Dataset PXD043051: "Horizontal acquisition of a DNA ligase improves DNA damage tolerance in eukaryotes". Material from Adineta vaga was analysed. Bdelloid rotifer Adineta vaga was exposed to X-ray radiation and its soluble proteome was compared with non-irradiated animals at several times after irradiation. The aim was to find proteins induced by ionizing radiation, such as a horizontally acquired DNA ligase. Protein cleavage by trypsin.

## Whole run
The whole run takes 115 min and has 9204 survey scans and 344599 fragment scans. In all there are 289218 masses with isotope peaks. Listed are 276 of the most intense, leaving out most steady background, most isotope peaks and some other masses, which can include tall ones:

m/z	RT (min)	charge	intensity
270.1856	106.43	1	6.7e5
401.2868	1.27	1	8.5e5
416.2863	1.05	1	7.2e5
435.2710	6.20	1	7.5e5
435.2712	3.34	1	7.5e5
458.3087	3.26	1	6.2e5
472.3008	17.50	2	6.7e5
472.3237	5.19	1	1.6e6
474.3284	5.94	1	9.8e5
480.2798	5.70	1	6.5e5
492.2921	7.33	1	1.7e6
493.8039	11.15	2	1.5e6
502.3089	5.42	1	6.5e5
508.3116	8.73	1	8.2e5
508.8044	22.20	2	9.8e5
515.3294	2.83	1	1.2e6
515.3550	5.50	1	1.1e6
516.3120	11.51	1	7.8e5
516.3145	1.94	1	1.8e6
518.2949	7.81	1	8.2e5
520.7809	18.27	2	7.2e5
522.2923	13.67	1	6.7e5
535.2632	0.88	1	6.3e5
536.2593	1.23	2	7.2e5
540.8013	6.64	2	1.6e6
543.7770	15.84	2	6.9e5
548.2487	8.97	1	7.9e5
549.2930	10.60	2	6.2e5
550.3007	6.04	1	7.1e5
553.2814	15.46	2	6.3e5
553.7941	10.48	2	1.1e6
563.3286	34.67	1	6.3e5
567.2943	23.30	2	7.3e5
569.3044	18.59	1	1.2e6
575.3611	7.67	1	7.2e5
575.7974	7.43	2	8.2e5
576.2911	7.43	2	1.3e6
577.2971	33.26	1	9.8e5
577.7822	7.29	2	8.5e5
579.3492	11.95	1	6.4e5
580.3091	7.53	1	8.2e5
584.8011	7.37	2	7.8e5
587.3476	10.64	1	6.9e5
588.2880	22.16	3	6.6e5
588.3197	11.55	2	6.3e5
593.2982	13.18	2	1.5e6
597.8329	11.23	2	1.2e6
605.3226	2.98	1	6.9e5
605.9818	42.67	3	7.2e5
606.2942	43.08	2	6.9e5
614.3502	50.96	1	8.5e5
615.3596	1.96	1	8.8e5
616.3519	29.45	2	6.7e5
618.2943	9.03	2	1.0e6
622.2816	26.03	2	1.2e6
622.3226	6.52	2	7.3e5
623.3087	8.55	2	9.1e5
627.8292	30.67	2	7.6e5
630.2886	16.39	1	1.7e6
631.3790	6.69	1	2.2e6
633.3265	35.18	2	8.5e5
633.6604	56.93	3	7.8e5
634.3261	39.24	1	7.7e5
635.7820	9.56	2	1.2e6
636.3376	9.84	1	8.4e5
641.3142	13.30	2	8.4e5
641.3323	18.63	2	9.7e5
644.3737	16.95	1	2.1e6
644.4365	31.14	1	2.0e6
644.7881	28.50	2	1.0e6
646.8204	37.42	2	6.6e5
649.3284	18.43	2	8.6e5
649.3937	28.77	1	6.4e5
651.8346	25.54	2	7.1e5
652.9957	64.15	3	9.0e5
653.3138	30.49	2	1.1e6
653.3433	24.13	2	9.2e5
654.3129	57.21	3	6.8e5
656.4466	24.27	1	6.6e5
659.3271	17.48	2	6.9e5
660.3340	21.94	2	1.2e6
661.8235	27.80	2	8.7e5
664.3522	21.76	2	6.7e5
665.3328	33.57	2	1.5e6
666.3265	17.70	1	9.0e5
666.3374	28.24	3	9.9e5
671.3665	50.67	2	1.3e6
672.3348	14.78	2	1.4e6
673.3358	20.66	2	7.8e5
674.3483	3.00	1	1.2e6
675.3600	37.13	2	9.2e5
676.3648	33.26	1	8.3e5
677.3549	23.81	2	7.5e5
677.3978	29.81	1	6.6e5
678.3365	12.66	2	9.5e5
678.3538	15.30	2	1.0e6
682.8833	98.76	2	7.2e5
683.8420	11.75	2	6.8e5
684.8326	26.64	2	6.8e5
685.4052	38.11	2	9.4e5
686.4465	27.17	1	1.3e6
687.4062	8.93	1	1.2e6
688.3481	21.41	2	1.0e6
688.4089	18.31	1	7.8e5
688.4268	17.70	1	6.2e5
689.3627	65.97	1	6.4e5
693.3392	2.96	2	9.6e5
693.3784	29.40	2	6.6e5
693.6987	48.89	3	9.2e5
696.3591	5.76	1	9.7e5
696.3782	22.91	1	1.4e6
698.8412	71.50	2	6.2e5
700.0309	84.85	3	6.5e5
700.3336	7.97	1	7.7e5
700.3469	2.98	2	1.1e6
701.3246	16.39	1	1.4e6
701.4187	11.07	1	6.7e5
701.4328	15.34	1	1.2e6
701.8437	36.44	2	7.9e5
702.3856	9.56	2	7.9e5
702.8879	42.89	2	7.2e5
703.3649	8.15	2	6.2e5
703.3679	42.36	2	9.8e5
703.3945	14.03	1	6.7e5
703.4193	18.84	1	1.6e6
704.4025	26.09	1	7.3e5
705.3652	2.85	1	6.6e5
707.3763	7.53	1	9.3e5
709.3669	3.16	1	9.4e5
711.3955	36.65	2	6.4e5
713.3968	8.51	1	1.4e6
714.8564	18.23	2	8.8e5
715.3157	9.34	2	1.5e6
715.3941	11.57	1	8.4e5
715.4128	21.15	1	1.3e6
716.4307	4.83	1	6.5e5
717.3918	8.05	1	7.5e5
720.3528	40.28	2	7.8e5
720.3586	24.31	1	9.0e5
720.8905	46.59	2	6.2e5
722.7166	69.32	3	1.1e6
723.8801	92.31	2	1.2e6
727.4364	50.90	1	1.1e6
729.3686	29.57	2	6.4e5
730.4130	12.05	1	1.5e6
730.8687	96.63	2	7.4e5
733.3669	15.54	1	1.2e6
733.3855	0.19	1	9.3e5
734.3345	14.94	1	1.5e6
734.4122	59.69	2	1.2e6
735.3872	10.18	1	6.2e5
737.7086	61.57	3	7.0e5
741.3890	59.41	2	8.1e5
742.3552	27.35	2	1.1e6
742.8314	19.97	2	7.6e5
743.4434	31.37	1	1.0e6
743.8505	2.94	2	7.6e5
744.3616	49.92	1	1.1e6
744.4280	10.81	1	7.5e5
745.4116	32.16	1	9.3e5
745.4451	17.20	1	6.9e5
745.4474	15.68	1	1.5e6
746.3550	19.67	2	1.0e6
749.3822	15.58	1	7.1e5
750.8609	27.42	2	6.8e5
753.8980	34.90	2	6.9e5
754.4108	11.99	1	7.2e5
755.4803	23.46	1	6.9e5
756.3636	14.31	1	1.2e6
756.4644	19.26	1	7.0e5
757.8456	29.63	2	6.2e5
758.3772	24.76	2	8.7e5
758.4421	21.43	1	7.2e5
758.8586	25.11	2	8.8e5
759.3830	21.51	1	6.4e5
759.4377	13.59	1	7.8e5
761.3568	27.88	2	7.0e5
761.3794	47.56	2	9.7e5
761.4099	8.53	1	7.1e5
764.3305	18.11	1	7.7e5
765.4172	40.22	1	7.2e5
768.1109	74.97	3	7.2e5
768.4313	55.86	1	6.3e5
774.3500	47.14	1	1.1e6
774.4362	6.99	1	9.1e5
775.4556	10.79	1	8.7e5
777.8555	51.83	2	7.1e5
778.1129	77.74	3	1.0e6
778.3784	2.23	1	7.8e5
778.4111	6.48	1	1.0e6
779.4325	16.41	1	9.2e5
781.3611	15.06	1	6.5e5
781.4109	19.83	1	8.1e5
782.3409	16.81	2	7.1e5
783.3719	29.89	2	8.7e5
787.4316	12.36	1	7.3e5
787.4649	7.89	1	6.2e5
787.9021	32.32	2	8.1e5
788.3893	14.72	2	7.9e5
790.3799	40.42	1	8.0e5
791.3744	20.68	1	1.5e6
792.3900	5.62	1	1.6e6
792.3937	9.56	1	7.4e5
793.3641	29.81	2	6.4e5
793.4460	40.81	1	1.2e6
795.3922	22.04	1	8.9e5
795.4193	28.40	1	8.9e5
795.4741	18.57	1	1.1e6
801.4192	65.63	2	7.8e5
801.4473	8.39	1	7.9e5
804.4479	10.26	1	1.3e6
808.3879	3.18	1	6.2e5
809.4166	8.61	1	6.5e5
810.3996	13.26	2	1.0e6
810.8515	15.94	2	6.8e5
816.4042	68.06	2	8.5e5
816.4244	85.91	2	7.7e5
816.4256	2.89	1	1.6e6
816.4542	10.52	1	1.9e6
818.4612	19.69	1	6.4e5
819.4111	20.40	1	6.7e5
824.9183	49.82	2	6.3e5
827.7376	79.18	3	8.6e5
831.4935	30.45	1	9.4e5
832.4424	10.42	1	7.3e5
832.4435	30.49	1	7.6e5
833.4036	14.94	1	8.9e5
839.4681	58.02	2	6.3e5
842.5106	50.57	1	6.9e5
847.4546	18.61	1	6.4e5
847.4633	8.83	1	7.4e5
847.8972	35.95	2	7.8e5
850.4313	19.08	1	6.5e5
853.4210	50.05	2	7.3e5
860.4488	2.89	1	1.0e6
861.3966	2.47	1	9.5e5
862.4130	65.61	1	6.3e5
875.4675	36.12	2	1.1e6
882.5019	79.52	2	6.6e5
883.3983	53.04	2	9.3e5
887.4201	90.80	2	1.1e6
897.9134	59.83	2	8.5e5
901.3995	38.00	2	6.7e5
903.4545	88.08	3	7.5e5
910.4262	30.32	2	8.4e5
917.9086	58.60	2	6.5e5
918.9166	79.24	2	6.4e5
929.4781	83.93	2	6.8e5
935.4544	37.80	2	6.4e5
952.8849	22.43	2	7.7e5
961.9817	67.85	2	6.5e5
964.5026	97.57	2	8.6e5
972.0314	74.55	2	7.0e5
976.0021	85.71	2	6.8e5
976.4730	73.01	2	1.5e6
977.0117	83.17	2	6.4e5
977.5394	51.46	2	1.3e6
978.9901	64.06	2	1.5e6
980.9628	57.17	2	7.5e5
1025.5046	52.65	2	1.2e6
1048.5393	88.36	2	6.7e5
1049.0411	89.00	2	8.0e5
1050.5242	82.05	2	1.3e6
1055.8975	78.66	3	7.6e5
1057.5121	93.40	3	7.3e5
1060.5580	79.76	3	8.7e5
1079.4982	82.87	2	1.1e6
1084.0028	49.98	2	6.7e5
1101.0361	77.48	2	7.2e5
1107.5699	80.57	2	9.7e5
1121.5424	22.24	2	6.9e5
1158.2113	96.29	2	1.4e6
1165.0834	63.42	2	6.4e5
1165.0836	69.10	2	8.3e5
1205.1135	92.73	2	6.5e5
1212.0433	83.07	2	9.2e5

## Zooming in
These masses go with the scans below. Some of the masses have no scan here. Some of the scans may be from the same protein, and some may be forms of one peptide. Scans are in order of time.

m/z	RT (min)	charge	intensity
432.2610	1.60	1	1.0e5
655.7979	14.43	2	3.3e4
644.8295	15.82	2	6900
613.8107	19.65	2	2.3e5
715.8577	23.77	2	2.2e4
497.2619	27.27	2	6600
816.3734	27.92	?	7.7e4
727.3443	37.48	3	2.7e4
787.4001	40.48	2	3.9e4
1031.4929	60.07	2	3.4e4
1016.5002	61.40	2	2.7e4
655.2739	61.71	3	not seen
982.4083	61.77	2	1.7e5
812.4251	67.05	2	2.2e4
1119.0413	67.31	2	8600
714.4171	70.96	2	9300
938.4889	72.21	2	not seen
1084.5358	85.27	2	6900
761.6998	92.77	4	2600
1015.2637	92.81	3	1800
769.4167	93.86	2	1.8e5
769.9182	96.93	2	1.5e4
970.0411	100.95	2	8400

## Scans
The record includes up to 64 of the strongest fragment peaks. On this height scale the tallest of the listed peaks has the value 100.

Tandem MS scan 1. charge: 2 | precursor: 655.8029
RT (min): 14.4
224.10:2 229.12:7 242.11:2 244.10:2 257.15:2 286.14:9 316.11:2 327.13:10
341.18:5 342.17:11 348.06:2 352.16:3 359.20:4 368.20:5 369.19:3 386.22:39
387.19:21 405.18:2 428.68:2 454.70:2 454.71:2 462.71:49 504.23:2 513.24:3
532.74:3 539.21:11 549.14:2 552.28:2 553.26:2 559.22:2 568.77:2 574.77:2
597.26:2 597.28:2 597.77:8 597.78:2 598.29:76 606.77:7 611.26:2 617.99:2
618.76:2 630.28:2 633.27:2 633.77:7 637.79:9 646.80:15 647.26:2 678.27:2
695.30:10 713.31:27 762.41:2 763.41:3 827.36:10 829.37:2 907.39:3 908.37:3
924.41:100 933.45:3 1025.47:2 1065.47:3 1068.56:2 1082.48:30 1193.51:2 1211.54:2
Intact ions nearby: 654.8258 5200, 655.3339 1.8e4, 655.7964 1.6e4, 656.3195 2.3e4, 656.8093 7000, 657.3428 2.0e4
Sequences that fit:
- VEGTPNDPDPNR (0.99)
Identified fragments: 386.22 is y3 +PNR, 827.36 is y7, 924.41 is y8 +P, 462.71 is y8²⁺, 1025.47 is y9 +T, 513.24 is y9²⁺, 1082.48 is y10 +G, 1211.54 is y11 +E, 229.12 is b2 +VE, 286.14 is b3 +G, 387.19 is b4 +T, 598.29 is b6 +PN, 713.31 is b7 +D, 368.20 is y3-H2O, 369.19 is y3-NH3, 405.18 is y7-H2O²⁺, 504.23 is y9-H2O²⁺, 1065.47 is y10-NH3, 532.74 is y10-H2O²⁺, 1193.51 is y11-H2O, 597.26 is y11-H2O²⁺, 597.77 is y11-NH3²⁺, 695.30 is b7-H2O, 907.39 is b9-H2O, 908.37 is b9-NH3, 359.20 is a4, 646.80 is p-H2O²⁺, 327.13 is int(PND), 539.21 is int(PNDPD)

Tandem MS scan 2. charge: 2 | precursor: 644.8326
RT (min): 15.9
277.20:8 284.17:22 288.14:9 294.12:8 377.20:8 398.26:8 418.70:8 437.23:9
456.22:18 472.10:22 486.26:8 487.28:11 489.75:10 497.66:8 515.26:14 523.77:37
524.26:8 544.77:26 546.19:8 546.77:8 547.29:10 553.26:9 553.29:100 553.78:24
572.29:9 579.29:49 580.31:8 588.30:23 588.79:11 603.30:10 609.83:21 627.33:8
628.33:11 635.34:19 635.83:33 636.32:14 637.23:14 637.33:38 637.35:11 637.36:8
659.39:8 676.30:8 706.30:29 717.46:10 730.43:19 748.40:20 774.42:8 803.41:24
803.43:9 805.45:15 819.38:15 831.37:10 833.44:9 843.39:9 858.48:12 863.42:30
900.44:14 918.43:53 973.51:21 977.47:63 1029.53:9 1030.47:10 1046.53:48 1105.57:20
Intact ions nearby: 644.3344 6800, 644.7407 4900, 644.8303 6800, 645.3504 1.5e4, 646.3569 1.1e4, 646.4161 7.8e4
Sequences that fit:
- IEKDSLFHDGK (0.99)
Identified fragments: 456.22 is y4, 603.30 is y5 +F, 803.41 is y7 +SL, 918.43 is y8 +D, 1046.53 is y9 +K, 523.77 is y9²⁺, 588.30 is y10²⁺ +E, 486.26 is b4, 833.44 is b7 +SLF, 515.26 is y9-NH3²⁺, 579.29 is y10-H2O²⁺, 805.45 is a7, 635.83 is p-H2O²⁺, 636.32 is p-NH3²⁺

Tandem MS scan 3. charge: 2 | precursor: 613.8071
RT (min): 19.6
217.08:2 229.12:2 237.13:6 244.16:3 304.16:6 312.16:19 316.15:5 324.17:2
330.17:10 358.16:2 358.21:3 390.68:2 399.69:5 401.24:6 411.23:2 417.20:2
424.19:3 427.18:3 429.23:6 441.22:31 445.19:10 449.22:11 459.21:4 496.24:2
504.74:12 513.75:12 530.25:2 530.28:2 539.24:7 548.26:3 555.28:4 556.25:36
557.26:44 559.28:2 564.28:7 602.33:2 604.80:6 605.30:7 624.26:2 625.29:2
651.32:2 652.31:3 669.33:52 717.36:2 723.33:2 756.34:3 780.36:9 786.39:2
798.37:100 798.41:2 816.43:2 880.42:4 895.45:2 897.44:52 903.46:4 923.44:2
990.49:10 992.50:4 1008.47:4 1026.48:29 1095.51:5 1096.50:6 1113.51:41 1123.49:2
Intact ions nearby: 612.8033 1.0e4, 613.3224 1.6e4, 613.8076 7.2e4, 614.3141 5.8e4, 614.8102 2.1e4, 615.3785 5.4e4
Sequences that fit:
- ISEIEVDHER (0.90)
Identified fragments: 304.16 is y2 +ER, 441.22 is y3 +H, 556.25 is y4 +D, 897.44 is y7 +IEV, 449.22 is y7²⁺, 1026.48 is y8 +E, 513.75 is y8²⁺, 1113.51 is y9 +S, 557.26 is y9²⁺, 330.17 is b3 +ISE, 786.39 is b7, 923.44 is b8 +H, 424.19 is y3-NH3, 880.42 is y7-NH3, 1008.47 is y8-H2O, 504.74 is y8-H2O²⁺, 1095.51 is y9-H2O, 1096.50 is y9-NH3, 548.26 is y9-H2O²⁺, 312.16 is b3-H2O, 895.45 is a8, 604.80 is p-H2O²⁺, 217.08 is int(SE), 229.12 is int(EV), 459.21 is int(SEIE), 605.30 is p-H2O²⁺+i

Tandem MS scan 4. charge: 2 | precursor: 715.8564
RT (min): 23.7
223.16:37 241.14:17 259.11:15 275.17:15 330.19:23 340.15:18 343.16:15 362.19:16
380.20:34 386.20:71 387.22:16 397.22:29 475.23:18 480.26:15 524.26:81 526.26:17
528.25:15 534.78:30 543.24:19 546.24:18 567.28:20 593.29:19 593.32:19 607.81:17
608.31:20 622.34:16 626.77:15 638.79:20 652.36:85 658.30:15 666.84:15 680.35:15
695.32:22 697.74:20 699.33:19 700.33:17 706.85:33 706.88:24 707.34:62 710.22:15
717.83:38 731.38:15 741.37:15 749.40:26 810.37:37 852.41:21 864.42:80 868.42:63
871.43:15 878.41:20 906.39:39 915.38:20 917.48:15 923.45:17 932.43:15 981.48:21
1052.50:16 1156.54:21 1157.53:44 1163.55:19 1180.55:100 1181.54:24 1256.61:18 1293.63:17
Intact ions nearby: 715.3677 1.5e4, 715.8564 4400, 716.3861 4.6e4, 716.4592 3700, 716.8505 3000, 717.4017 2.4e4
Sequences that fit:
- HIEQLQDYEQK (0.90)
Identified fragments: 275.17 is y2 +QK, 567.28 is y4 +YE, 810.37 is y6 +QD, 923.45 is y7 +L, 526.26 is y8²⁺ +Q, 1180.55 is y9 +E, 1293.63 is y10 +I, 380.20 is b3 +HIE, 749.40 is b6 +QLQ, 864.42 is b7 +D, 1156.54 is b9 +YE, 386.20 is y3-H2O, 362.19 is b3-H2O, 731.38 is b6-H2O, 223.16 is a2, 706.85 is p-H2O²⁺, 707.34 is p-NH3²⁺

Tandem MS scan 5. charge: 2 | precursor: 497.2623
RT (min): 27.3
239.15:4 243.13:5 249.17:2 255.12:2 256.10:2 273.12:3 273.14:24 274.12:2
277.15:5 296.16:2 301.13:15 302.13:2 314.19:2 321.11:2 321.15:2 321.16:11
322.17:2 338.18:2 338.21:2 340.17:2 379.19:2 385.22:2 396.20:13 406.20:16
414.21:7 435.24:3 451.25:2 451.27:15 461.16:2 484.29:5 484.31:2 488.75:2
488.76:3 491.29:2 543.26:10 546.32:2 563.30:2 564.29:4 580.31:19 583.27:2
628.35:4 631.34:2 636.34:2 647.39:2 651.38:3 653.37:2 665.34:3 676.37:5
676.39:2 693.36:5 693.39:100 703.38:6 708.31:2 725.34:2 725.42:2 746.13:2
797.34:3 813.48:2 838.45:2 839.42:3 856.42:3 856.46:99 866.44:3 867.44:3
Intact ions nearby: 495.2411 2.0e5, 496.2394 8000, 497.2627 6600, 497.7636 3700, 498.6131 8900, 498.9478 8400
Sequences that fit:
- HYLEIYR (0.99)
Identified fragments: 338.18 is y2 +YR, 451.27 is y3 +I, 580.31 is y4 +E, 693.39 is y5 +L, 856.46 is y6 +Y, 301.13 is b2 +HY, 414.21 is b3 +L, 543.26 is b4 +E, 321.16 is y2-NH3, 676.37 is y5-NH3, 838.45 is y6-H2O, 396.20 is b3-H2O, 273.14 is a2, 488.75 is p-NH3²⁺, 243.13 is int(LE), 277.15 is int(YL), 406.20 is int(YLE)

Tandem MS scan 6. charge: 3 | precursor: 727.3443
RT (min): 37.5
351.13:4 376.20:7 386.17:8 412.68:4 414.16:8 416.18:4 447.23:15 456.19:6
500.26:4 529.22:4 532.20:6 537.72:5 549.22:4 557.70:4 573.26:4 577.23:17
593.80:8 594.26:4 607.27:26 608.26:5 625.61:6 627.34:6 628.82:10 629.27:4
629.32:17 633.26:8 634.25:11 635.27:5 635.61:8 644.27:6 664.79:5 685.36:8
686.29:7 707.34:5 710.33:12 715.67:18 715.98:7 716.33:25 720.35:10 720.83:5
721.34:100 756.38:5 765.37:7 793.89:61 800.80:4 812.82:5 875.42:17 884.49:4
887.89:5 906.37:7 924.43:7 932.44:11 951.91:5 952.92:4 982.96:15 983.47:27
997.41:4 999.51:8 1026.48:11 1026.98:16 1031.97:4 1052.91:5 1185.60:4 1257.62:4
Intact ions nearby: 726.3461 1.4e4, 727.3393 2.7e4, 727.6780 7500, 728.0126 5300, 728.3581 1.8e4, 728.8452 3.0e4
Sequences that fit:
- QSTNYGC(cam)IAWDKETHE(me)VK (0.70)
- QSTNYGC(cam)IAWDKE(me)THEVK (0.10)
Identified fragments for the first candidate: 627.34 is y5, 756.38 is y6 +E, 884.49 is y7 +K, 999.51 is y8 +D, 500.26 is y8²⁺, 1185.60 is y9 +W, 628.82 is y10²⁺ +A, 685.36 is y11²⁺ +I, 765.37 is y12²⁺ +C(cam), 793.89 is y13²⁺ +G, 875.42 is y14²⁺ +Y, 932.44 is y15²⁺ +N, 982.96 is y16²⁺ +T, 1026.48 is y17²⁺ +S, 594.26 is b5, 414.16 is b4-NH3, 577.23 is b5-NH3, 633.26 is b6-H2O, 634.25 is b6-NH3, 906.37 is b8-H2O, 887.89 is b15-NH3²⁺, 721.34 is p-H2O³⁺, 983.47 is y16²⁺+i, 1026.98 is y17²⁺+i

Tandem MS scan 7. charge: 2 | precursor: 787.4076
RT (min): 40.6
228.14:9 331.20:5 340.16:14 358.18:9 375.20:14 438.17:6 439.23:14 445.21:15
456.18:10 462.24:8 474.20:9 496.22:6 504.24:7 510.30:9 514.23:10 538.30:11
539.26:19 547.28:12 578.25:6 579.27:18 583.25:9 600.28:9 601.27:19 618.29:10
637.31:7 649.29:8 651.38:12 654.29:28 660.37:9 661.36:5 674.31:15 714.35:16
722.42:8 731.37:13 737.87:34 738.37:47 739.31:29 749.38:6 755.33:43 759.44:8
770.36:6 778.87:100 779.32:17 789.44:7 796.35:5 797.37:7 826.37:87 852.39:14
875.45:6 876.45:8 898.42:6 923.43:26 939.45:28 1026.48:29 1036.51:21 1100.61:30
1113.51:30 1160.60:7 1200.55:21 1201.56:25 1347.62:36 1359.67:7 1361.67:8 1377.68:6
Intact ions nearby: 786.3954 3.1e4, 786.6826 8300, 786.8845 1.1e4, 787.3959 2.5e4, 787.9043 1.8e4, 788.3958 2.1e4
Sequences that fit:
- VPGGQVLAIC(cam)GSSGSGK (0.99)
Identified fragments: 579.27 is y7, 739.31 is y8 +C(cam), 852.39 is y9 +I, 923.43 is y10 +A, 1036.51 is y11 +L, 1377.68 is y15, 737.87 is y16²⁺ +P, 439.23 is b5, 538.30 is b6 +V, 651.38 is b7 +L, 722.42 is b8 +A, 504.24 is y6-H2O, 1359.67 is y15-H2O, 510.30 is a6, 738.37 is y16²⁺+i

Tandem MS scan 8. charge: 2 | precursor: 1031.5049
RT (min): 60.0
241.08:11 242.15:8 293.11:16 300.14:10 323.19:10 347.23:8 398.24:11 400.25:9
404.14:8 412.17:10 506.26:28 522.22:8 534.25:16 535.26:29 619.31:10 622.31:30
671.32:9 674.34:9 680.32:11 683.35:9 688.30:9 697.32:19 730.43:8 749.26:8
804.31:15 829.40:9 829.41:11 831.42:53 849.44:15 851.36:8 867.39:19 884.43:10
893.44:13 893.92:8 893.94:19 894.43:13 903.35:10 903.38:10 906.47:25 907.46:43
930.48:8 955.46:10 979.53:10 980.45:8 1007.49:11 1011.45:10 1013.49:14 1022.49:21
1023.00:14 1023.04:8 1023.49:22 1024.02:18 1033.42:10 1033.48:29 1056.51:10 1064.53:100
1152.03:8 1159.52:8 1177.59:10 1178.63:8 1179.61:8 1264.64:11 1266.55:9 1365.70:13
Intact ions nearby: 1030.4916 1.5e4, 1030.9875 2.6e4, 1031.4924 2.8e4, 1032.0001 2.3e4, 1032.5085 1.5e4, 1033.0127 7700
Sequences that fit:
- YLQEYTSLGTGGGIYHFR (0.99)
Identified fragments: 622.31 is y4, 849.44 is y7 +GGI, 906.47 is y8 +G, 1007.49 is y9 +T, 1064.53 is y10 +G, 1177.59 is y11 +L, 1264.64 is y12 +S, 1365.70 is y13 +T, 683.35 is y13²⁺, 829.40 is y15²⁺ +EY, 893.44 is y16²⁺ +Q, 534.25 is b4, 697.32 is b5 +Y, 674.34 is y13-H2O²⁺, 884.43 is y16-H2O²⁺, 867.39 is b7-H2O, 1022.49 is p-H2O²⁺, 1023.00 is p-NH3²⁺, 522.22 is int(QEYT), 893.94 is y16²⁺+i

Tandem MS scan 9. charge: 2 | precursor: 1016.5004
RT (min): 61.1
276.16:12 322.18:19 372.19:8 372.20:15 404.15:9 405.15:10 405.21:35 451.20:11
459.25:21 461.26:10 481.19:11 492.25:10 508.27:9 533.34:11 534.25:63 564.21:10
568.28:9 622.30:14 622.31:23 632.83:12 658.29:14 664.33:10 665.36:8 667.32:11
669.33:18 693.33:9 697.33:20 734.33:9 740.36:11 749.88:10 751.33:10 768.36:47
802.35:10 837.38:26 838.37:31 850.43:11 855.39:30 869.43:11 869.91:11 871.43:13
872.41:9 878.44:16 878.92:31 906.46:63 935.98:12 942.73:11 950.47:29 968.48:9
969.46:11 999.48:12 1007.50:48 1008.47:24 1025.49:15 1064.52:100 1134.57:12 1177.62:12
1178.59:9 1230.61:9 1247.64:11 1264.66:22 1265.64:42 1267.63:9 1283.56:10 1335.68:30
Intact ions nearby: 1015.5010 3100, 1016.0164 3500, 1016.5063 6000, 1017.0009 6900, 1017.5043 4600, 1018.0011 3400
Sequences that fit:
- YLQEYASLGTGGGIYHFR (0.99)
Identified fragments: 322.18 is y2 +FR, 459.25 is y3 +H, 622.31 is y4 +Y, 906.46 is y8, 1007.50 is y9 +T, 1064.52 is y10 +G, 1177.62 is y11 +L, 1264.66 is y12 +S, 632.83 is y12²⁺, 1335.68 is y13 +A, 749.88 is y14²⁺ +Y, 878.44 is y16²⁺ +QE, 405.21 is b3 +YLQ, 534.25 is b4 +E, 697.33 is b5 +Y, 768.36 is b6 +A, 855.39 is b7 +S, 968.48 is b8 +L, 1025.49 is b9 +G, 1247.64 is y12-NH3, 869.43 is y16-H2O²⁺, 869.91 is y16-NH3²⁺, 751.33 is b6-NH3, 837.38 is b7-H2O, 838.37 is b7-NH3, 950.47 is b8-H2O, 1008.47 is b9-NH3, 669.33 is a5, 740.36 is a6

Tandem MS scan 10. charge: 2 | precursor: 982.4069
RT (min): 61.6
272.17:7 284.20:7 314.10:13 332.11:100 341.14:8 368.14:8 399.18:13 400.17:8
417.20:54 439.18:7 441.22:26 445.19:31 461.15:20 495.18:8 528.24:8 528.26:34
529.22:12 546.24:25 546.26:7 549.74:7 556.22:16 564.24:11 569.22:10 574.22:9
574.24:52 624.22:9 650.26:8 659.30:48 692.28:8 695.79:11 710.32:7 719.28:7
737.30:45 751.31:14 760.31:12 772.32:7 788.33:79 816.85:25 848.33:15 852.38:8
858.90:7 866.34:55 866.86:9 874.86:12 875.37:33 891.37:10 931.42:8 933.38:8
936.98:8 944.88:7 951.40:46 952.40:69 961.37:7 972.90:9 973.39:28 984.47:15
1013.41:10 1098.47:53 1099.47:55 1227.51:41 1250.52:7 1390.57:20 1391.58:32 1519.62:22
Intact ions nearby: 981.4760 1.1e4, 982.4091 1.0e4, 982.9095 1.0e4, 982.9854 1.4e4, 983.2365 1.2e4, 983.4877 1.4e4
Sequences that fit:
- SEDIEYEFFEM(ox)SHER (0.99)
Identified fragments: 441.22 is y3 +HER, 528.26 is y4 +S, 951.40 is y7 +FEM(ox), 1098.47 is y8 +F, 549.74 is y8²⁺, 1227.51 is y9 +E, 1390.57 is y10 +Y, 695.79 is y10²⁺, 1519.62 is y11 +E, 760.31 is y11²⁺, 816.85 is y12²⁺ +I, 332.11 is b3 +SED, 445.19 is b4 +I, 574.24 is b5 +E, 737.30 is b6 +Y, 866.34 is b7 +E, 1013.41 is b8 +F, 933.38 is y7-H2O, 751.31 is y11-H2O²⁺, 314.10 is b3-H2O, 556.22 is b5-H2O, 719.28 is b6-H2O, 848.33 is b7-H2O, 417.20 is a4, 546.24 is a5, 973.39 is p-H2O²⁺, 1099.47 is y8+i, 1391.58 is y10+i

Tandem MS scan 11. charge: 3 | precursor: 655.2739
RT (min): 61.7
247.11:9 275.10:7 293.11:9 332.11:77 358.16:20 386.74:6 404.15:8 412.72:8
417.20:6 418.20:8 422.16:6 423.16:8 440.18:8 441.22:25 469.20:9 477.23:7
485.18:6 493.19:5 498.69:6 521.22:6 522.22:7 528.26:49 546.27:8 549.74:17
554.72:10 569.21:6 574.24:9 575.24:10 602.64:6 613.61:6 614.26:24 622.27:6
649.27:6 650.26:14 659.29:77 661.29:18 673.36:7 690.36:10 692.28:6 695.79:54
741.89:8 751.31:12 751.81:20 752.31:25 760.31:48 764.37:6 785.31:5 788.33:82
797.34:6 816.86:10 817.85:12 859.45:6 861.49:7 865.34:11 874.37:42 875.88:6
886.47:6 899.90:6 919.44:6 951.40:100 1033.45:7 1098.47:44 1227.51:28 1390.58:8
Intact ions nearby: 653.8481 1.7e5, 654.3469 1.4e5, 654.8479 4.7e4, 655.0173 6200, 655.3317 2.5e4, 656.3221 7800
Same neutral mass as scan 10, at another charge and at about the same time. Recurring here: that scan's y7, y8, y8²⁺, y9, y10, y10²⁺, y11²⁺ and y12²⁺.
Sequences that fit:
- SEDIEYEFFEM(ox)SHER (0.99)
Identified fragments: 441.22 is y3 +HER, 528.26 is y4 +S, 951.40 is y7 +FEM(ox), 1098.47 is y8 +F, 549.74 is y8²⁺, 1227.51 is y9 +E, 614.26 is y9²⁺, 1390.58 is y10 +Y, 695.79 is y10²⁺, 760.31 is y11²⁺ +E, 816.86 is y12²⁺ +I, 874.37 is y13²⁺ +D, 332.11 is b3 +SED, 574.24 is b5 +IE, 751.31 is y11-H2O²⁺, 649.27 is p-H2O³⁺, 358.16 is int(EDI), 440.18 is int(YEF), 751.81 is y11-H2O²⁺+i, 752.31 is y11-H2O²⁺+2i

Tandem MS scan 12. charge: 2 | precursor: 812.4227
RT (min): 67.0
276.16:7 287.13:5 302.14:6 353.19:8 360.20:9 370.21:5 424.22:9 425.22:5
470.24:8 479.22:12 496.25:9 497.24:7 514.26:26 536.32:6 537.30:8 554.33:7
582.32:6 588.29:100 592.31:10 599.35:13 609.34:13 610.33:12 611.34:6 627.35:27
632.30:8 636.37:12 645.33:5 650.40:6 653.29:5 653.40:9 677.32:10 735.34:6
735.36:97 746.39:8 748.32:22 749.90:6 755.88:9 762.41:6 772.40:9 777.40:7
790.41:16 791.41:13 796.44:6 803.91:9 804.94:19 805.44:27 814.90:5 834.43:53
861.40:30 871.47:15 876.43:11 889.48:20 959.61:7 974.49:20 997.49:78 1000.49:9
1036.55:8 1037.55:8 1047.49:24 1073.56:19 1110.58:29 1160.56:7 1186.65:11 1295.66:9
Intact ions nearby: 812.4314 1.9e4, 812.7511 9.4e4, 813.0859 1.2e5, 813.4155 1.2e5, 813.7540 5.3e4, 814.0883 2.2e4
Sequences that fit:
- LGGTGQLYVFPMANR (0.99)
Identified fragments: 360.20 is y3 +ANR, 588.29 is y5 +PM, 735.36 is y6 +F, 834.43 is y7 +V, 997.49 is y8 +Y, 1110.58 is y9 +L, 1295.66 is y11 +GQ, 755.88 is y14²⁺ +GGT, 514.26 is b6, 627.35 is b7 +L, 790.41 is b8 +Y, 889.48 is b9 +V, 1036.55 is b10 +F, 496.25 is b6-H2O, 497.24 is b6-NH3, 609.34 is b7-H2O, 610.33 is b7-NH3, 772.40 is b8-H2O, 871.47 is b9-H2O, 599.35 is a7, 762.41 is a8, 803.91 is p-NH3²⁺, 287.13 is int(TGQ), 1037.55 is b10+i

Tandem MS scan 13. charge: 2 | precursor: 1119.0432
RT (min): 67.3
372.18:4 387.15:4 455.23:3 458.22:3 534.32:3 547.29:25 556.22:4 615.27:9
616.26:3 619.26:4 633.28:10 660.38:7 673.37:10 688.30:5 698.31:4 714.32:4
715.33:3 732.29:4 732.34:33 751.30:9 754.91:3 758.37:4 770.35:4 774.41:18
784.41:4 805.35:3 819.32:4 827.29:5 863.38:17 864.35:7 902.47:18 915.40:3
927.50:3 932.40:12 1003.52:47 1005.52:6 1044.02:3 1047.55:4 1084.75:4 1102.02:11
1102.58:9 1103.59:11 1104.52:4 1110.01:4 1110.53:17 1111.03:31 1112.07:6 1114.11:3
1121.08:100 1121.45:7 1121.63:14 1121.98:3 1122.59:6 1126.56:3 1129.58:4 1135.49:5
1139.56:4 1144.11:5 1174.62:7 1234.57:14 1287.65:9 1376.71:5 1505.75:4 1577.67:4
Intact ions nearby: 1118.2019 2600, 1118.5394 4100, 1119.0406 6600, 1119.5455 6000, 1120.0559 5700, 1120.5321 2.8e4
Sequences that fit:
- LSSDTEVMSNAVTQNISDGLR (0.99)
Identified fragments: 547.29 is y5, 660.38 is y6 +I, 774.41 is y7 +N, 902.47 is y8 +Q, 1003.52 is y9 +T, 1102.58 is y10 +V, 1287.65 is y12 +NA, 1505.75 is y14 +MS, 633.28 is b6, 732.34 is b7 +V, 863.38 is b8 +M, 1135.49 is b11 +SNA, 1234.57 is b12 +V, 615.27 is b6-H2O, 714.32 is b7-H2O, 932.40 is b9-H2O, 1110.53 is p-NH3²⁺, 1111.03 is p-NH3²⁺+i

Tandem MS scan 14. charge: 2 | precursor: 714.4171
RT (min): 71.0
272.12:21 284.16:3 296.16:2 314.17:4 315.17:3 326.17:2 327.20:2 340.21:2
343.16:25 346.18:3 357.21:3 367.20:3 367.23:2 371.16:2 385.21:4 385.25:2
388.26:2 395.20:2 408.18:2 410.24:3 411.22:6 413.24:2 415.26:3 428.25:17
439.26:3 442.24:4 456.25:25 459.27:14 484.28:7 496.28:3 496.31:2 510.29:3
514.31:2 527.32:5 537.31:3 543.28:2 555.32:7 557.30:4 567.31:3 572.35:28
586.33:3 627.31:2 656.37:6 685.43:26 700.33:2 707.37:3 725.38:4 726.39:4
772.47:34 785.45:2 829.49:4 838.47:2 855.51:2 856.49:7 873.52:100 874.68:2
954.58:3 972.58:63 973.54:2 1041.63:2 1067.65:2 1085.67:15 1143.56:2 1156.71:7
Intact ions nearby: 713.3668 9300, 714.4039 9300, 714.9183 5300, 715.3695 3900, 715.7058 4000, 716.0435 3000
Sequences that fit:
- AAEALVTSILINGR (0.50)
- AAEALVTSLLINGR (0.50)
Identified fragments for the first candidate: 346.18 is y3 +NGR, 459.27 is y4 +I, 572.35 is y5 +L, 685.43 is y6 +I, 772.47 is y7 +S, 873.52 is y8 +T, 972.58 is y9 +V, 1085.67 is y10 +L, 1156.71 is y11 +A, 272.12 is b3 +AAE, 343.16 is b4 +A, 456.25 is b5 +L, 555.32 is b6 +V, 656.37 is b7 +T, 442.24 is y4-NH3, 855.51 is y8-H2O, 428.25 is y8-H2O²⁺, 954.58 is y9-H2O, 1067.65 is y10-H2O, 537.31 is b6-H2O, 725.38 is b8-H2O, 838.47 is b9-H2O, 527.32 is a6, 296.16 is int(EAL-H2O), 314.17 is int(EAL), 385.21 is int(AEAL), 385.25 is int(ALVT), 413.24 is int(EALV), 415.26 is int(TSIL)

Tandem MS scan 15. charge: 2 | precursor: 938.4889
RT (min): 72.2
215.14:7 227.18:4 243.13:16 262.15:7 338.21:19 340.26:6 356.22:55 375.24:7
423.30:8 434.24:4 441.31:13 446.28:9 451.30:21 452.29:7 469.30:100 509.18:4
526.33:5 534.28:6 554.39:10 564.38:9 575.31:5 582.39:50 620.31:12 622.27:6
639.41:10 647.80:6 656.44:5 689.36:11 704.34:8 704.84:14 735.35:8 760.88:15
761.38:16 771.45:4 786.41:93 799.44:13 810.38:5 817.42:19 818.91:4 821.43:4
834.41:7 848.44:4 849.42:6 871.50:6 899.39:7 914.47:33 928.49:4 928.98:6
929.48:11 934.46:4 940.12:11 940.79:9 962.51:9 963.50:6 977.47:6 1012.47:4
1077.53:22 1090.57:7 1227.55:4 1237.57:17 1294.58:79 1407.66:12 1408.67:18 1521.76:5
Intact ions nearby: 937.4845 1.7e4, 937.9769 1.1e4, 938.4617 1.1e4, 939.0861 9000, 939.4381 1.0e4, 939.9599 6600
Sequences that fit:
- EILLIGC(cam)YQPNEALSR (0.99)
Identified fragments: 262.15 is y2 +SR, 375.24 is y3 +L, 446.28 is y4 +A, 575.31 is y5 +E, 689.36 is y6 +N, 786.41 is y7 +P, 914.47 is y8 +Q, 1077.53 is y9 +Y, 1237.57 is y10 +C(cam), 1294.58 is y11 +G, 647.80 is y11²⁺, 1407.66 is y12 +I, 704.34 is y12²⁺, 760.88 is y13²⁺ +L, 817.42 is y14²⁺ +L, 243.13 is b2 +EI, 356.22 is b3 +L, 469.30 is b4 +L, 582.39 is b5 +I, 639.41 is b6 +G, 799.44 is b7 +C(cam), 962.51 is b8 +Y, 1090.57 is b9 +Q, 338.21 is b3-H2O, 451.30 is b4-H2O, 564.38 is b5-H2O, 215.14 is a2, 441.31 is a4, 554.39 is a5, 929.48 is p-H2O²⁺, 227.18 is int(IL), 340.26 is int(ILL), 509.18 is int(GC(cam)YQ), 761.38 is y13²⁺+i, 1408.67 is y12+i

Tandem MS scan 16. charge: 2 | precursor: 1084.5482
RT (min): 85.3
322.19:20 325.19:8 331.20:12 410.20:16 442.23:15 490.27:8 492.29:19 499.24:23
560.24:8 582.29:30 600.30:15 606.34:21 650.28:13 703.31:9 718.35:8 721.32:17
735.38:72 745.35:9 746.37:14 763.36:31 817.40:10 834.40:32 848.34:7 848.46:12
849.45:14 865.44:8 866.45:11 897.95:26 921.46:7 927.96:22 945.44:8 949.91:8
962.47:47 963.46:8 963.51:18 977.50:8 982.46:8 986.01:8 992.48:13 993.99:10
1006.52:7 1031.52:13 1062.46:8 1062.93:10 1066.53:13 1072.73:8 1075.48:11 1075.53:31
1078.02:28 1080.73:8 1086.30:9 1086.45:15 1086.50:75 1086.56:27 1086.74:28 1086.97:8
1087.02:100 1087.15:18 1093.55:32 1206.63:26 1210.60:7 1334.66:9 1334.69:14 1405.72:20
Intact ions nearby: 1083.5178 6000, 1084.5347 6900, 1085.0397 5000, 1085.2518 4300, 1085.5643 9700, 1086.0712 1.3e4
Sequences that fit:
- IAEQGTYAQLMNIENGIFR (0.99)
Identified fragments: 322.19 is y2 +FR, 492.29 is y4 +GI, 606.34 is y5 +N, 735.38 is y6 +E, 848.46 is y7 +I, 1093.55 is y9 +MN, 1206.63 is y10 +L, 1334.69 is y11 +Q, 1405.72 is y12 +A, 927.96 is y16²⁺, 992.48 is y17²⁺ +E, 442.23 is b4, 499.24 is b5 +G, 600.30 is b6 +T, 763.36 is b7 +Y, 834.40 is b8 +A, 962.47 is b9 +Q, 1075.53 is b10 +L, 718.35 is y6-NH3, 582.29 is b6-H2O, 745.35 is b7-H2O, 945.44 is b9-NH3

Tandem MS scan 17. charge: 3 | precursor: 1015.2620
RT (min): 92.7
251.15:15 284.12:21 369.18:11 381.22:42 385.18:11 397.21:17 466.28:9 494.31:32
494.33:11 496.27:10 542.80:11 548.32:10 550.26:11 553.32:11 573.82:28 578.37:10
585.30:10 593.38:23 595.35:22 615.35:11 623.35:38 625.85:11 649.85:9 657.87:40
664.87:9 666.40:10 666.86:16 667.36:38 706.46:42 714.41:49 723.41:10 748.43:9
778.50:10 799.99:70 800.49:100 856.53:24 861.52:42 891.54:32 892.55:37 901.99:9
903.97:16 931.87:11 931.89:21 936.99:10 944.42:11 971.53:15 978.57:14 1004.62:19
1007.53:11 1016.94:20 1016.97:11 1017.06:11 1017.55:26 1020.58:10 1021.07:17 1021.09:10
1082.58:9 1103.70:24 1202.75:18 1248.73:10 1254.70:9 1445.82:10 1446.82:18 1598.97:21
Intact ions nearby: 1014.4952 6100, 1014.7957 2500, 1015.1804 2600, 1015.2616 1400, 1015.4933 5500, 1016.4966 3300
Sequences that fit:
- LHPSITVIGNNVSIPGE(me)VVVLNAIVLPHK (0.85)
Identified fragments: 381.22 is y3 +PHK, 494.31 is y4 +L, 593.38 is y5 +V, 706.46 is y6 +I, 891.54 is y8 +NA, 1004.62 is y9 +L, 1103.70 is y10 +V, 1202.75 is y11 +V, 1598.97 is y15, 799.99 is y15²⁺, 856.53 is y16²⁺ +I, 1248.73 is y24²⁺, 931.87 is y27³⁺ +PSI, 251.15 is b2 +LH, 548.32 is b5 +PSI, 748.43 is b7 +TV, 861.52 is b8 +I, 573.82 is b11²⁺ +GNN, 623.35 is b12²⁺ +V, 666.86 is b13²⁺ +S, 1445.82 is b14 +I, 723.41 is b14²⁺, 1020.58 is b20²⁺, 657.87 is b13-H2O²⁺, 714.41 is b14-H2O²⁺, 385.18 is int(GNNV), 397.21 is int(PGE(me)V), 595.35 is int(PGE(me)VVV), 800.49 is y15²⁺+i, 1446.82 is b14+i

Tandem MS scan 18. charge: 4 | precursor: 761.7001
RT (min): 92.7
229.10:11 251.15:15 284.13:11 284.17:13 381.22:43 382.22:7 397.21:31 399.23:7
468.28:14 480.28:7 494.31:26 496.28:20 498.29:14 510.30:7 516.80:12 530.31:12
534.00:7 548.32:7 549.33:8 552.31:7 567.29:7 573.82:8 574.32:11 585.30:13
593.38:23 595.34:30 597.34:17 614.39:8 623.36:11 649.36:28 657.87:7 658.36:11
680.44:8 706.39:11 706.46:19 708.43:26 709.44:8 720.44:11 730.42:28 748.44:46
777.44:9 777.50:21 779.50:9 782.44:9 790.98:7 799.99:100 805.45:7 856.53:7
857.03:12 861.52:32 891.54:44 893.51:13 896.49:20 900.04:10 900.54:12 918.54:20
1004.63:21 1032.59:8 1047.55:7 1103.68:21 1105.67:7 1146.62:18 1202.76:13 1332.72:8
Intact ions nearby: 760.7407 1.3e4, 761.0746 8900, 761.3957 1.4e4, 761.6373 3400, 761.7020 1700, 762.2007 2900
Same neutral mass as scan 17, at another charge and at about the same time. The peaks in common include that scan's y5, y6, y8, y9, y10, y11, y15²⁺ and y16²⁺.
Sequences that fit:
- LHPSITVIGNNVSIPGE(me)VVVLNAIVLPHK (0.85)
Identified fragments: 284.17 is y2 +HK, 381.22 is y3 +P, 494.31 is y4 +L, 593.38 is y5 +V, 706.46 is y6 +I, 777.50 is y7 +A, 891.54 is y8 +N, 1004.63 is y9 +L, 1103.68 is y10 +V, 1202.76 is y11 +V, 799.99 is y15²⁺, 856.53 is y16²⁺ +I, 900.04 is y17²⁺ +S, 251.15 is b2 +LH, 548.32 is b5 +PSI, 649.36 is b6 +T, 748.44 is b7 +V, 861.52 is b8 +I, 918.54 is b9 +G, 1032.59 is b10 +N, 516.80 is b10²⁺, 1146.62 is b11 +N, 573.82 is b11²⁺, 623.36 is b12²⁺ +V, 1332.72 is b13 +S, 790.98 is y15-H2O²⁺, 530.31 is b5-H2O, 730.42 is b7-H2O, 657.87 is b13-H2O²⁺, 658.36 is b13-NH3²⁺, 720.44 is a7, 397.21 is int(PGE(me)V), 496.28 is int(PGE(me)VV), 498.29 is int(PSITV), 595.34 is int(PGE(me)VVV), 574.32 is b11²⁺+i, 857.03 is y16²⁺+i, 900.54 is y17²⁺+i

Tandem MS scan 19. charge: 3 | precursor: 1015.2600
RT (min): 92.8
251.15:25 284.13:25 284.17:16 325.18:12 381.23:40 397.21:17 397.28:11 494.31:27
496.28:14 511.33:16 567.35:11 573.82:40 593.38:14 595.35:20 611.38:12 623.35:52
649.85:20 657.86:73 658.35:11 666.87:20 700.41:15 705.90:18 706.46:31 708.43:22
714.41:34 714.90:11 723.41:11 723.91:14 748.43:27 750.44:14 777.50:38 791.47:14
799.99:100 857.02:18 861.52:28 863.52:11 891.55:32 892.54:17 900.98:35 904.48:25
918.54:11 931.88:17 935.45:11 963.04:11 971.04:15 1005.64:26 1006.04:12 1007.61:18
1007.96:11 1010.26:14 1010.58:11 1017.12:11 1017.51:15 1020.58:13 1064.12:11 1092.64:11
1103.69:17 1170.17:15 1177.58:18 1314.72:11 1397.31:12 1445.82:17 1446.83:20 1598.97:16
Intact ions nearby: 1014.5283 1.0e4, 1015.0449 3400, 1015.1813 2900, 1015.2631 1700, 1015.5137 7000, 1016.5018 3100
Same precursor as scan 17 and at about the same time. Recurring here: that scan's y4, y5, y6, y8, y10, y15, y15²⁺ and y27³⁺.
Sequences that fit:
- LHPSITVIGNNVSIPGE(me)VVVLNAIVLPHK (0.85)
Identified fragments: 284.17 is y2 +HK, 381.23 is y3 +P, 494.31 is y4 +L, 593.38 is y5 +V, 706.46 is y6 +I, 777.50 is y7 +A, 891.55 is y8 +N, 1103.69 is y10 +VL, 1598.97 is y15, 799.99 is y15²⁺, 1397.31 is y27²⁺, 931.88 is y27³⁺, 251.15 is b2 +LH, 325.18 is b6²⁺, 748.43 is b7 +V, 861.52 is b8 +I, 918.54 is b9 +G, 573.82 is b11²⁺ +NN, 623.35 is b12²⁺ +V, 666.87 is b13²⁺ +S, 1445.82 is b14 +I, 723.41 is b14²⁺, 971.04 is b19²⁺, 1020.58 is b20²⁺ +V, 791.47 is y15-NH3²⁺, 1314.72 is b13-H2O, 657.86 is b13-H2O²⁺, 658.35 is b13-NH3²⁺, 714.41 is b14-H2O²⁺, 714.90 is b14-NH3²⁺, 397.21 is int(PGE(me)V), 397.28 is int(AIVL), 595.35 is int(PGE(me)VVV), 611.38 is int(PSITVI), 723.91 is b14²⁺+i, 1446.83 is b14+i

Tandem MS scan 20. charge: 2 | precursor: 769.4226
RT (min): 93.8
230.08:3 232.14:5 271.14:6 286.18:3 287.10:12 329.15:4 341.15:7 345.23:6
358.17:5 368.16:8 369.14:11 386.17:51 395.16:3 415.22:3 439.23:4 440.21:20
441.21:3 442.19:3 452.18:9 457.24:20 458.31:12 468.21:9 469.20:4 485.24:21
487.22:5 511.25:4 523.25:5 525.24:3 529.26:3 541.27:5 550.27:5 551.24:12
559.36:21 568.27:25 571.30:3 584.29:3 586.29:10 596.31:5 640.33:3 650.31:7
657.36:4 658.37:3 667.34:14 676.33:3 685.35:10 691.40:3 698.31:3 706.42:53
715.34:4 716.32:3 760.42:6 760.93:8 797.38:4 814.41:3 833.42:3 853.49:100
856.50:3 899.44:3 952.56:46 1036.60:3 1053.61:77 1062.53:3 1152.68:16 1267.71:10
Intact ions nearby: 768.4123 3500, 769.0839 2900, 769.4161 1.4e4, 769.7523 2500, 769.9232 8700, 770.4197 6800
Sequences that fit:
- VGNDVTVFFTLLGR (0.99)
Identified fragments: 232.14 is y2 +GR, 345.23 is y3 +L, 458.31 is y4 +L, 559.36 is y5 +T, 706.42 is y6 +F, 853.49 is y7 +F, 952.56 is y8 +V, 1053.61 is y9 +T, 1152.68 is y10 +V, 1267.71 is y11 +D, 271.14 is b3 +VGN, 386.17 is b4 +D, 485.24 is b5 +V, 586.29 is b6 +T, 685.35 is b7 +V, 1036.60 is y9-NH3, 368.16 is b4-H2O, 369.14 is b4-NH3, 468.21 is b5-NH3, 568.27 is b6-H2O, 667.34 is b7-H2O, 814.41 is b8-H2O, 1062.53 is b10-H2O, 358.17 is a4, 457.24 is a5, 657.36 is a7, 760.42 is p-H2O²⁺, 230.08 is int(ND), 287.10 is int(GND), 329.15 is int(NDV), 760.93 is p-H2O²⁺+i

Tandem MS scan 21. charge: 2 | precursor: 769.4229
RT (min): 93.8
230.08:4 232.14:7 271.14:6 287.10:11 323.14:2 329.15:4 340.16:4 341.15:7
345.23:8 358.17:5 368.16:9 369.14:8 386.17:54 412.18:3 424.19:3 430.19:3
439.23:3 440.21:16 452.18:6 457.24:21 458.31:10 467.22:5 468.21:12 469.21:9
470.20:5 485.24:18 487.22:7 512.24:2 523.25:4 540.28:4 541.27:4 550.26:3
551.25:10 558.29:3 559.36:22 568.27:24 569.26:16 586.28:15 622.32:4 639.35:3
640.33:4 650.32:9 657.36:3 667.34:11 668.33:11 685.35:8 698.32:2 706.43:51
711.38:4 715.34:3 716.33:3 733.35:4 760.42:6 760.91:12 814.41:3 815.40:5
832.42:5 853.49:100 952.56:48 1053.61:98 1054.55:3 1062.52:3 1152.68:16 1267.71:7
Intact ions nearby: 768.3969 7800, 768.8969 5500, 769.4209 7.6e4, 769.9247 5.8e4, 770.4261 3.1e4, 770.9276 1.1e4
The same precursor as scan 20 and at about the same time. Recurring here: that scan's y4, y5, y6, y7, y8, y9, y10 and y11.
Sequences that fit:
- VGNDVTVFFTLLGR (0.99)
Identified fragments: 232.14 is y2 +GR, 345.23 is y3 +L, 458.31 is y4 +L, 559.36 is y5 +T, 706.43 is y6 +F, 853.49 is y7 +F, 952.56 is y8 +V, 1053.61 is y9 +T, 1152.68 is y10 +V, 1267.71 is y11 +D, 271.14 is b3 +VGN, 386.17 is b4 +D, 485.24 is b5 +V, 586.28 is b6 +T, 685.35 is b7 +V, 832.42 is b8 +F, 368.16 is b4-H2O, 369.14 is b4-NH3, 467.22 is b5-H2O, 468.21 is b5-NH3, 568.27 is b6-H2O, 667.34 is b7-H2O, 668.33 is b7-NH3, 814.41 is b8-H2O, 815.40 is b8-NH3, 1062.52 is b10-H2O, 358.17 is a4, 457.24 is a5, 558.29 is a6, 657.36 is a7, 760.42 is p-H2O²⁺, 760.91 is p-NH3²⁺, 230.08 is int(ND), 287.10 is int(GND), 329.15 is int(NDV), 430.19 is int(NDVT)

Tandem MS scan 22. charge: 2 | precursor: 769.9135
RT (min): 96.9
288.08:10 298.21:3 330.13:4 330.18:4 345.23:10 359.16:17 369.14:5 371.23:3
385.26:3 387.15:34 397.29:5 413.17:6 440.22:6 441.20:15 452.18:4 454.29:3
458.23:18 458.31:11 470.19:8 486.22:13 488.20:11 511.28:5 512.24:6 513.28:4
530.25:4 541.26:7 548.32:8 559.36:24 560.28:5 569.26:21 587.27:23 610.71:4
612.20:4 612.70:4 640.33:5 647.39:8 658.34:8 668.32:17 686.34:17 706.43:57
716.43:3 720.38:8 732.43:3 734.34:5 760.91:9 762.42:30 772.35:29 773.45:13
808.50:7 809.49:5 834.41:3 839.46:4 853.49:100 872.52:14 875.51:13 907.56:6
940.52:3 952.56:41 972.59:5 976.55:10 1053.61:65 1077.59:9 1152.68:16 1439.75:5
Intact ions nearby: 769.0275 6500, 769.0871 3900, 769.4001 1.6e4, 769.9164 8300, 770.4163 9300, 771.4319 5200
Against scan 21, the neutral mass is about 0.98 Da heavier. Shared peaks include that scan's y3, y4, y5, y6, y7, y8, y9 and y10. Moved by the same mass: scan 21's b4 to 387.15, b5 to 486.22, b6 to 587.27, b7 to 686.34.
Sequences that fit:
- VGN(deam)DVTVFFTLLGR (0.95)
Identified fragments: 345.23 is y3 +LGR, 458.31 is y4 +L, 559.36 is y5 +T, 706.43 is y6 +F, 853.49 is y7 +F, 952.56 is y8 +V, 1053.61 is y9 +T, 1152.68 is y10 +V, 1439.75 is y13 +GN(deam)D, 720.38 is y13²⁺, 387.15 is b4, 486.22 is b5 +V, 587.27 is b6 +T, 686.34 is b7 +V, 369.14 is b4-H2O, 569.26 is b6-H2O, 668.32 is b7-H2O, 359.16 is a4, 458.23 is a5, 658.34 is a7, 760.91 is p-H2O²⁺, 288.08 is int(GN(deam)D), 330.13 is int(N(deam)DV)

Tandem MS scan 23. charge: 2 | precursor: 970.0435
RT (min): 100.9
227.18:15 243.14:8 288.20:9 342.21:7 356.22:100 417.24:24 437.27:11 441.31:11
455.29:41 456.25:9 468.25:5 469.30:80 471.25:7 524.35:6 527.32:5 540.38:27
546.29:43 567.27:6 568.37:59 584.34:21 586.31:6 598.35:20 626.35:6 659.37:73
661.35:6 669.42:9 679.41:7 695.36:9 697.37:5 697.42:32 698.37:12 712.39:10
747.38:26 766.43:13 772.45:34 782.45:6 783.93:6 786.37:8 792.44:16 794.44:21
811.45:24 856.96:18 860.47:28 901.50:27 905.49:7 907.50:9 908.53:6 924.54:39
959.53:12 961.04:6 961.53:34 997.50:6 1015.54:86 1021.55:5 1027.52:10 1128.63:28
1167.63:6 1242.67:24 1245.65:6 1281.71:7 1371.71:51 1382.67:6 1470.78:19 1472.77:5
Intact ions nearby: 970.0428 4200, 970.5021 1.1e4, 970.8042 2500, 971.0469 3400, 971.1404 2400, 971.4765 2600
Sequences that fit:
- LIEIVENINEIVE(me)ELR (0.35)
Identified fragments: 288.20 is y2 +LR, 417.24 is y3 +E, 659.37 is y5 +VE(me), 772.45 is y6 +I, 901.50 is y7 +E, 1015.54 is y8 +N, 1128.63 is y9 +I, 1242.67 is y10 +N, 1371.71 is y11 +E, 1470.78 is y12 +V, 792.44 is y13²⁺ +I, 856.96 is y14²⁺ +E, 227.18 is b2 +LI, 356.22 is b3 +E, 469.30 is b4 +I, 568.37 is b5 +V, 697.42 is b6 +E, 811.45 is b7 +N, 924.54 is b8 +I, 1167.63 is b10 +NE, 783.93 is y13-NH3²⁺, 679.41 is b6-H2O, 794.44 is b7-NH3, 907.50 is b8-NH3, 1021.55 is b9-NH3, 441.31 is a4, 540.38 is a5, 669.42 is a6, 961.04 is p-H2O²⁺, 961.53 is p-NH3²⁺, 243.14 is int(IE), 342.21 is int(EIV), 455.29 is int(IEIV), 456.25 is int(IVEN), 471.25 is int(EIVE)

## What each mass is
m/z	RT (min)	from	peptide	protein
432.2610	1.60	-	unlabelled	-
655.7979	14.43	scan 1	VEGTPNDPDPNR	Nucleotidyl transferase domain-containing protein (A0A813QCY0)
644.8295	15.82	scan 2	IEKDSLFHDGK	Nucleotidyl transferase domain-containing protein (A0A813QCY0)
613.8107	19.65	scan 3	ISEIEVDHER	Uncharacterized protein (A0A814KUC5)
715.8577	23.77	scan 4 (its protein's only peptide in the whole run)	HIEQLQDYEQK	Uncharacterized protein (A0A813Z2G1) (rests on one peptide)
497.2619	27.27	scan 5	HYLEIYR	Nucleotidyl transferase domain-containing protein (A0A813QCY0)
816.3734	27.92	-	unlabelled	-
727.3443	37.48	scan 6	QSTNYGC(cam)IAWDKETHE(me)VK (uncertain)	Nucleotidyl transferase domain-containing protein (A0A813QCY0), if the peptide is right
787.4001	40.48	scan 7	VPGGQVLAIC(cam)GSSGSGK	ATP-binding cassette sub-family B member 10, mitochondrial (A0A813V922)
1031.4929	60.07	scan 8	YLQEYTSLGTGGGIYHFR	a variant or close relative of Nucleotidyl transferase domain-containing protein (A0A813QCY0)
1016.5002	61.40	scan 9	YLQEYASLGTGGGIYHFR	Nucleotidyl transferase domain-containing protein (A0A813QCY0)
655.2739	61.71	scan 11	SEDIEYEFFEM(ox)SHER	Uncharacterized protein (A0A814KUC5)
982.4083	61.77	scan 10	SEDIEYEFFEM(ox)SHER	Uncharacterized protein (A0A814KUC5)
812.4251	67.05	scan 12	LGGTGQLYVFPMANR	a variant or close relative of Nucleotidyl transferase domain-containing protein (A0A813QCY0)
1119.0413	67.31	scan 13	LSSDTEVMSNAVTQNISDGLR	ATP-binding cassette sub-family B member 10, mitochondrial (A0A813V922)
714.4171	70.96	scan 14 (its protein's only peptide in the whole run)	AAEALVTSILINGR (I or L uncertain)	Exonuclease domain-containing protein (A0A815KWV8) (rests on one peptide)
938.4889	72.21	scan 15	EILLIGC(cam)YQPNEALSR	Nucleotidyl transferase domain-containing protein (A0A813QCY0)
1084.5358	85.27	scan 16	IAEQGTYAQLMNIENGIFR	ATP-binding cassette sub-family B member 10, mitochondrial (A0A813V922)
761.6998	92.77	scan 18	LHPSITVIGNNVSIPGE(me)VVVLNAIVLPHK	Nucleotidyl transferase domain-containing protein (A0A813QCY0)
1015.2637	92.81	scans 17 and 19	LHPSITVIGNNVSIPGE(me)VVVLNAIVLPHK	Nucleotidyl transferase domain-containing protein (A0A813QCY0)
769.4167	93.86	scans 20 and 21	VGNDVTVFFTLLGR	Uncharacterized protein (A0A814KUC5)
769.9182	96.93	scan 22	VGN(deam)DVTVFFTLLGR	Uncharacterized protein (A0A814KUC5)
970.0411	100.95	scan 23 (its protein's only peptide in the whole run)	LIEIVENINEIVE(me)ELR (only a guess)	Uncharacterized protein (A0A813Z2G1), if the peptide is right (rests on one peptide)

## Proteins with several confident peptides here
- Scans 1, 2, 5, 8, 9, 12, 15, 17, 18 and 19: 8 peptides of Nucleotidyl transferase domain-containing protein (EDS130_LOCUS3019, A0A813QCY0, Adineta ricciae) or of its close relatives. Scan 6 may belong here too.
- Scans 3, 10, 11, 20, 21 and 22: 3 peptides of Uncharacterized protein (EDS130_LOCUS17673, A0A814KUC5, Adineta ricciae). These scans cover residues 492-506 and 568-591 of its 727 residues.
- Scans 7, 13 and 16: 3 peptides of ATP-binding cassette sub-family B member 10, mitochondrial (XAT740_LOCUS4880, A0A813V922, Adineta ricciae). These scans cover residues 187-207, 438-454 and 635-653 of its 668 residues.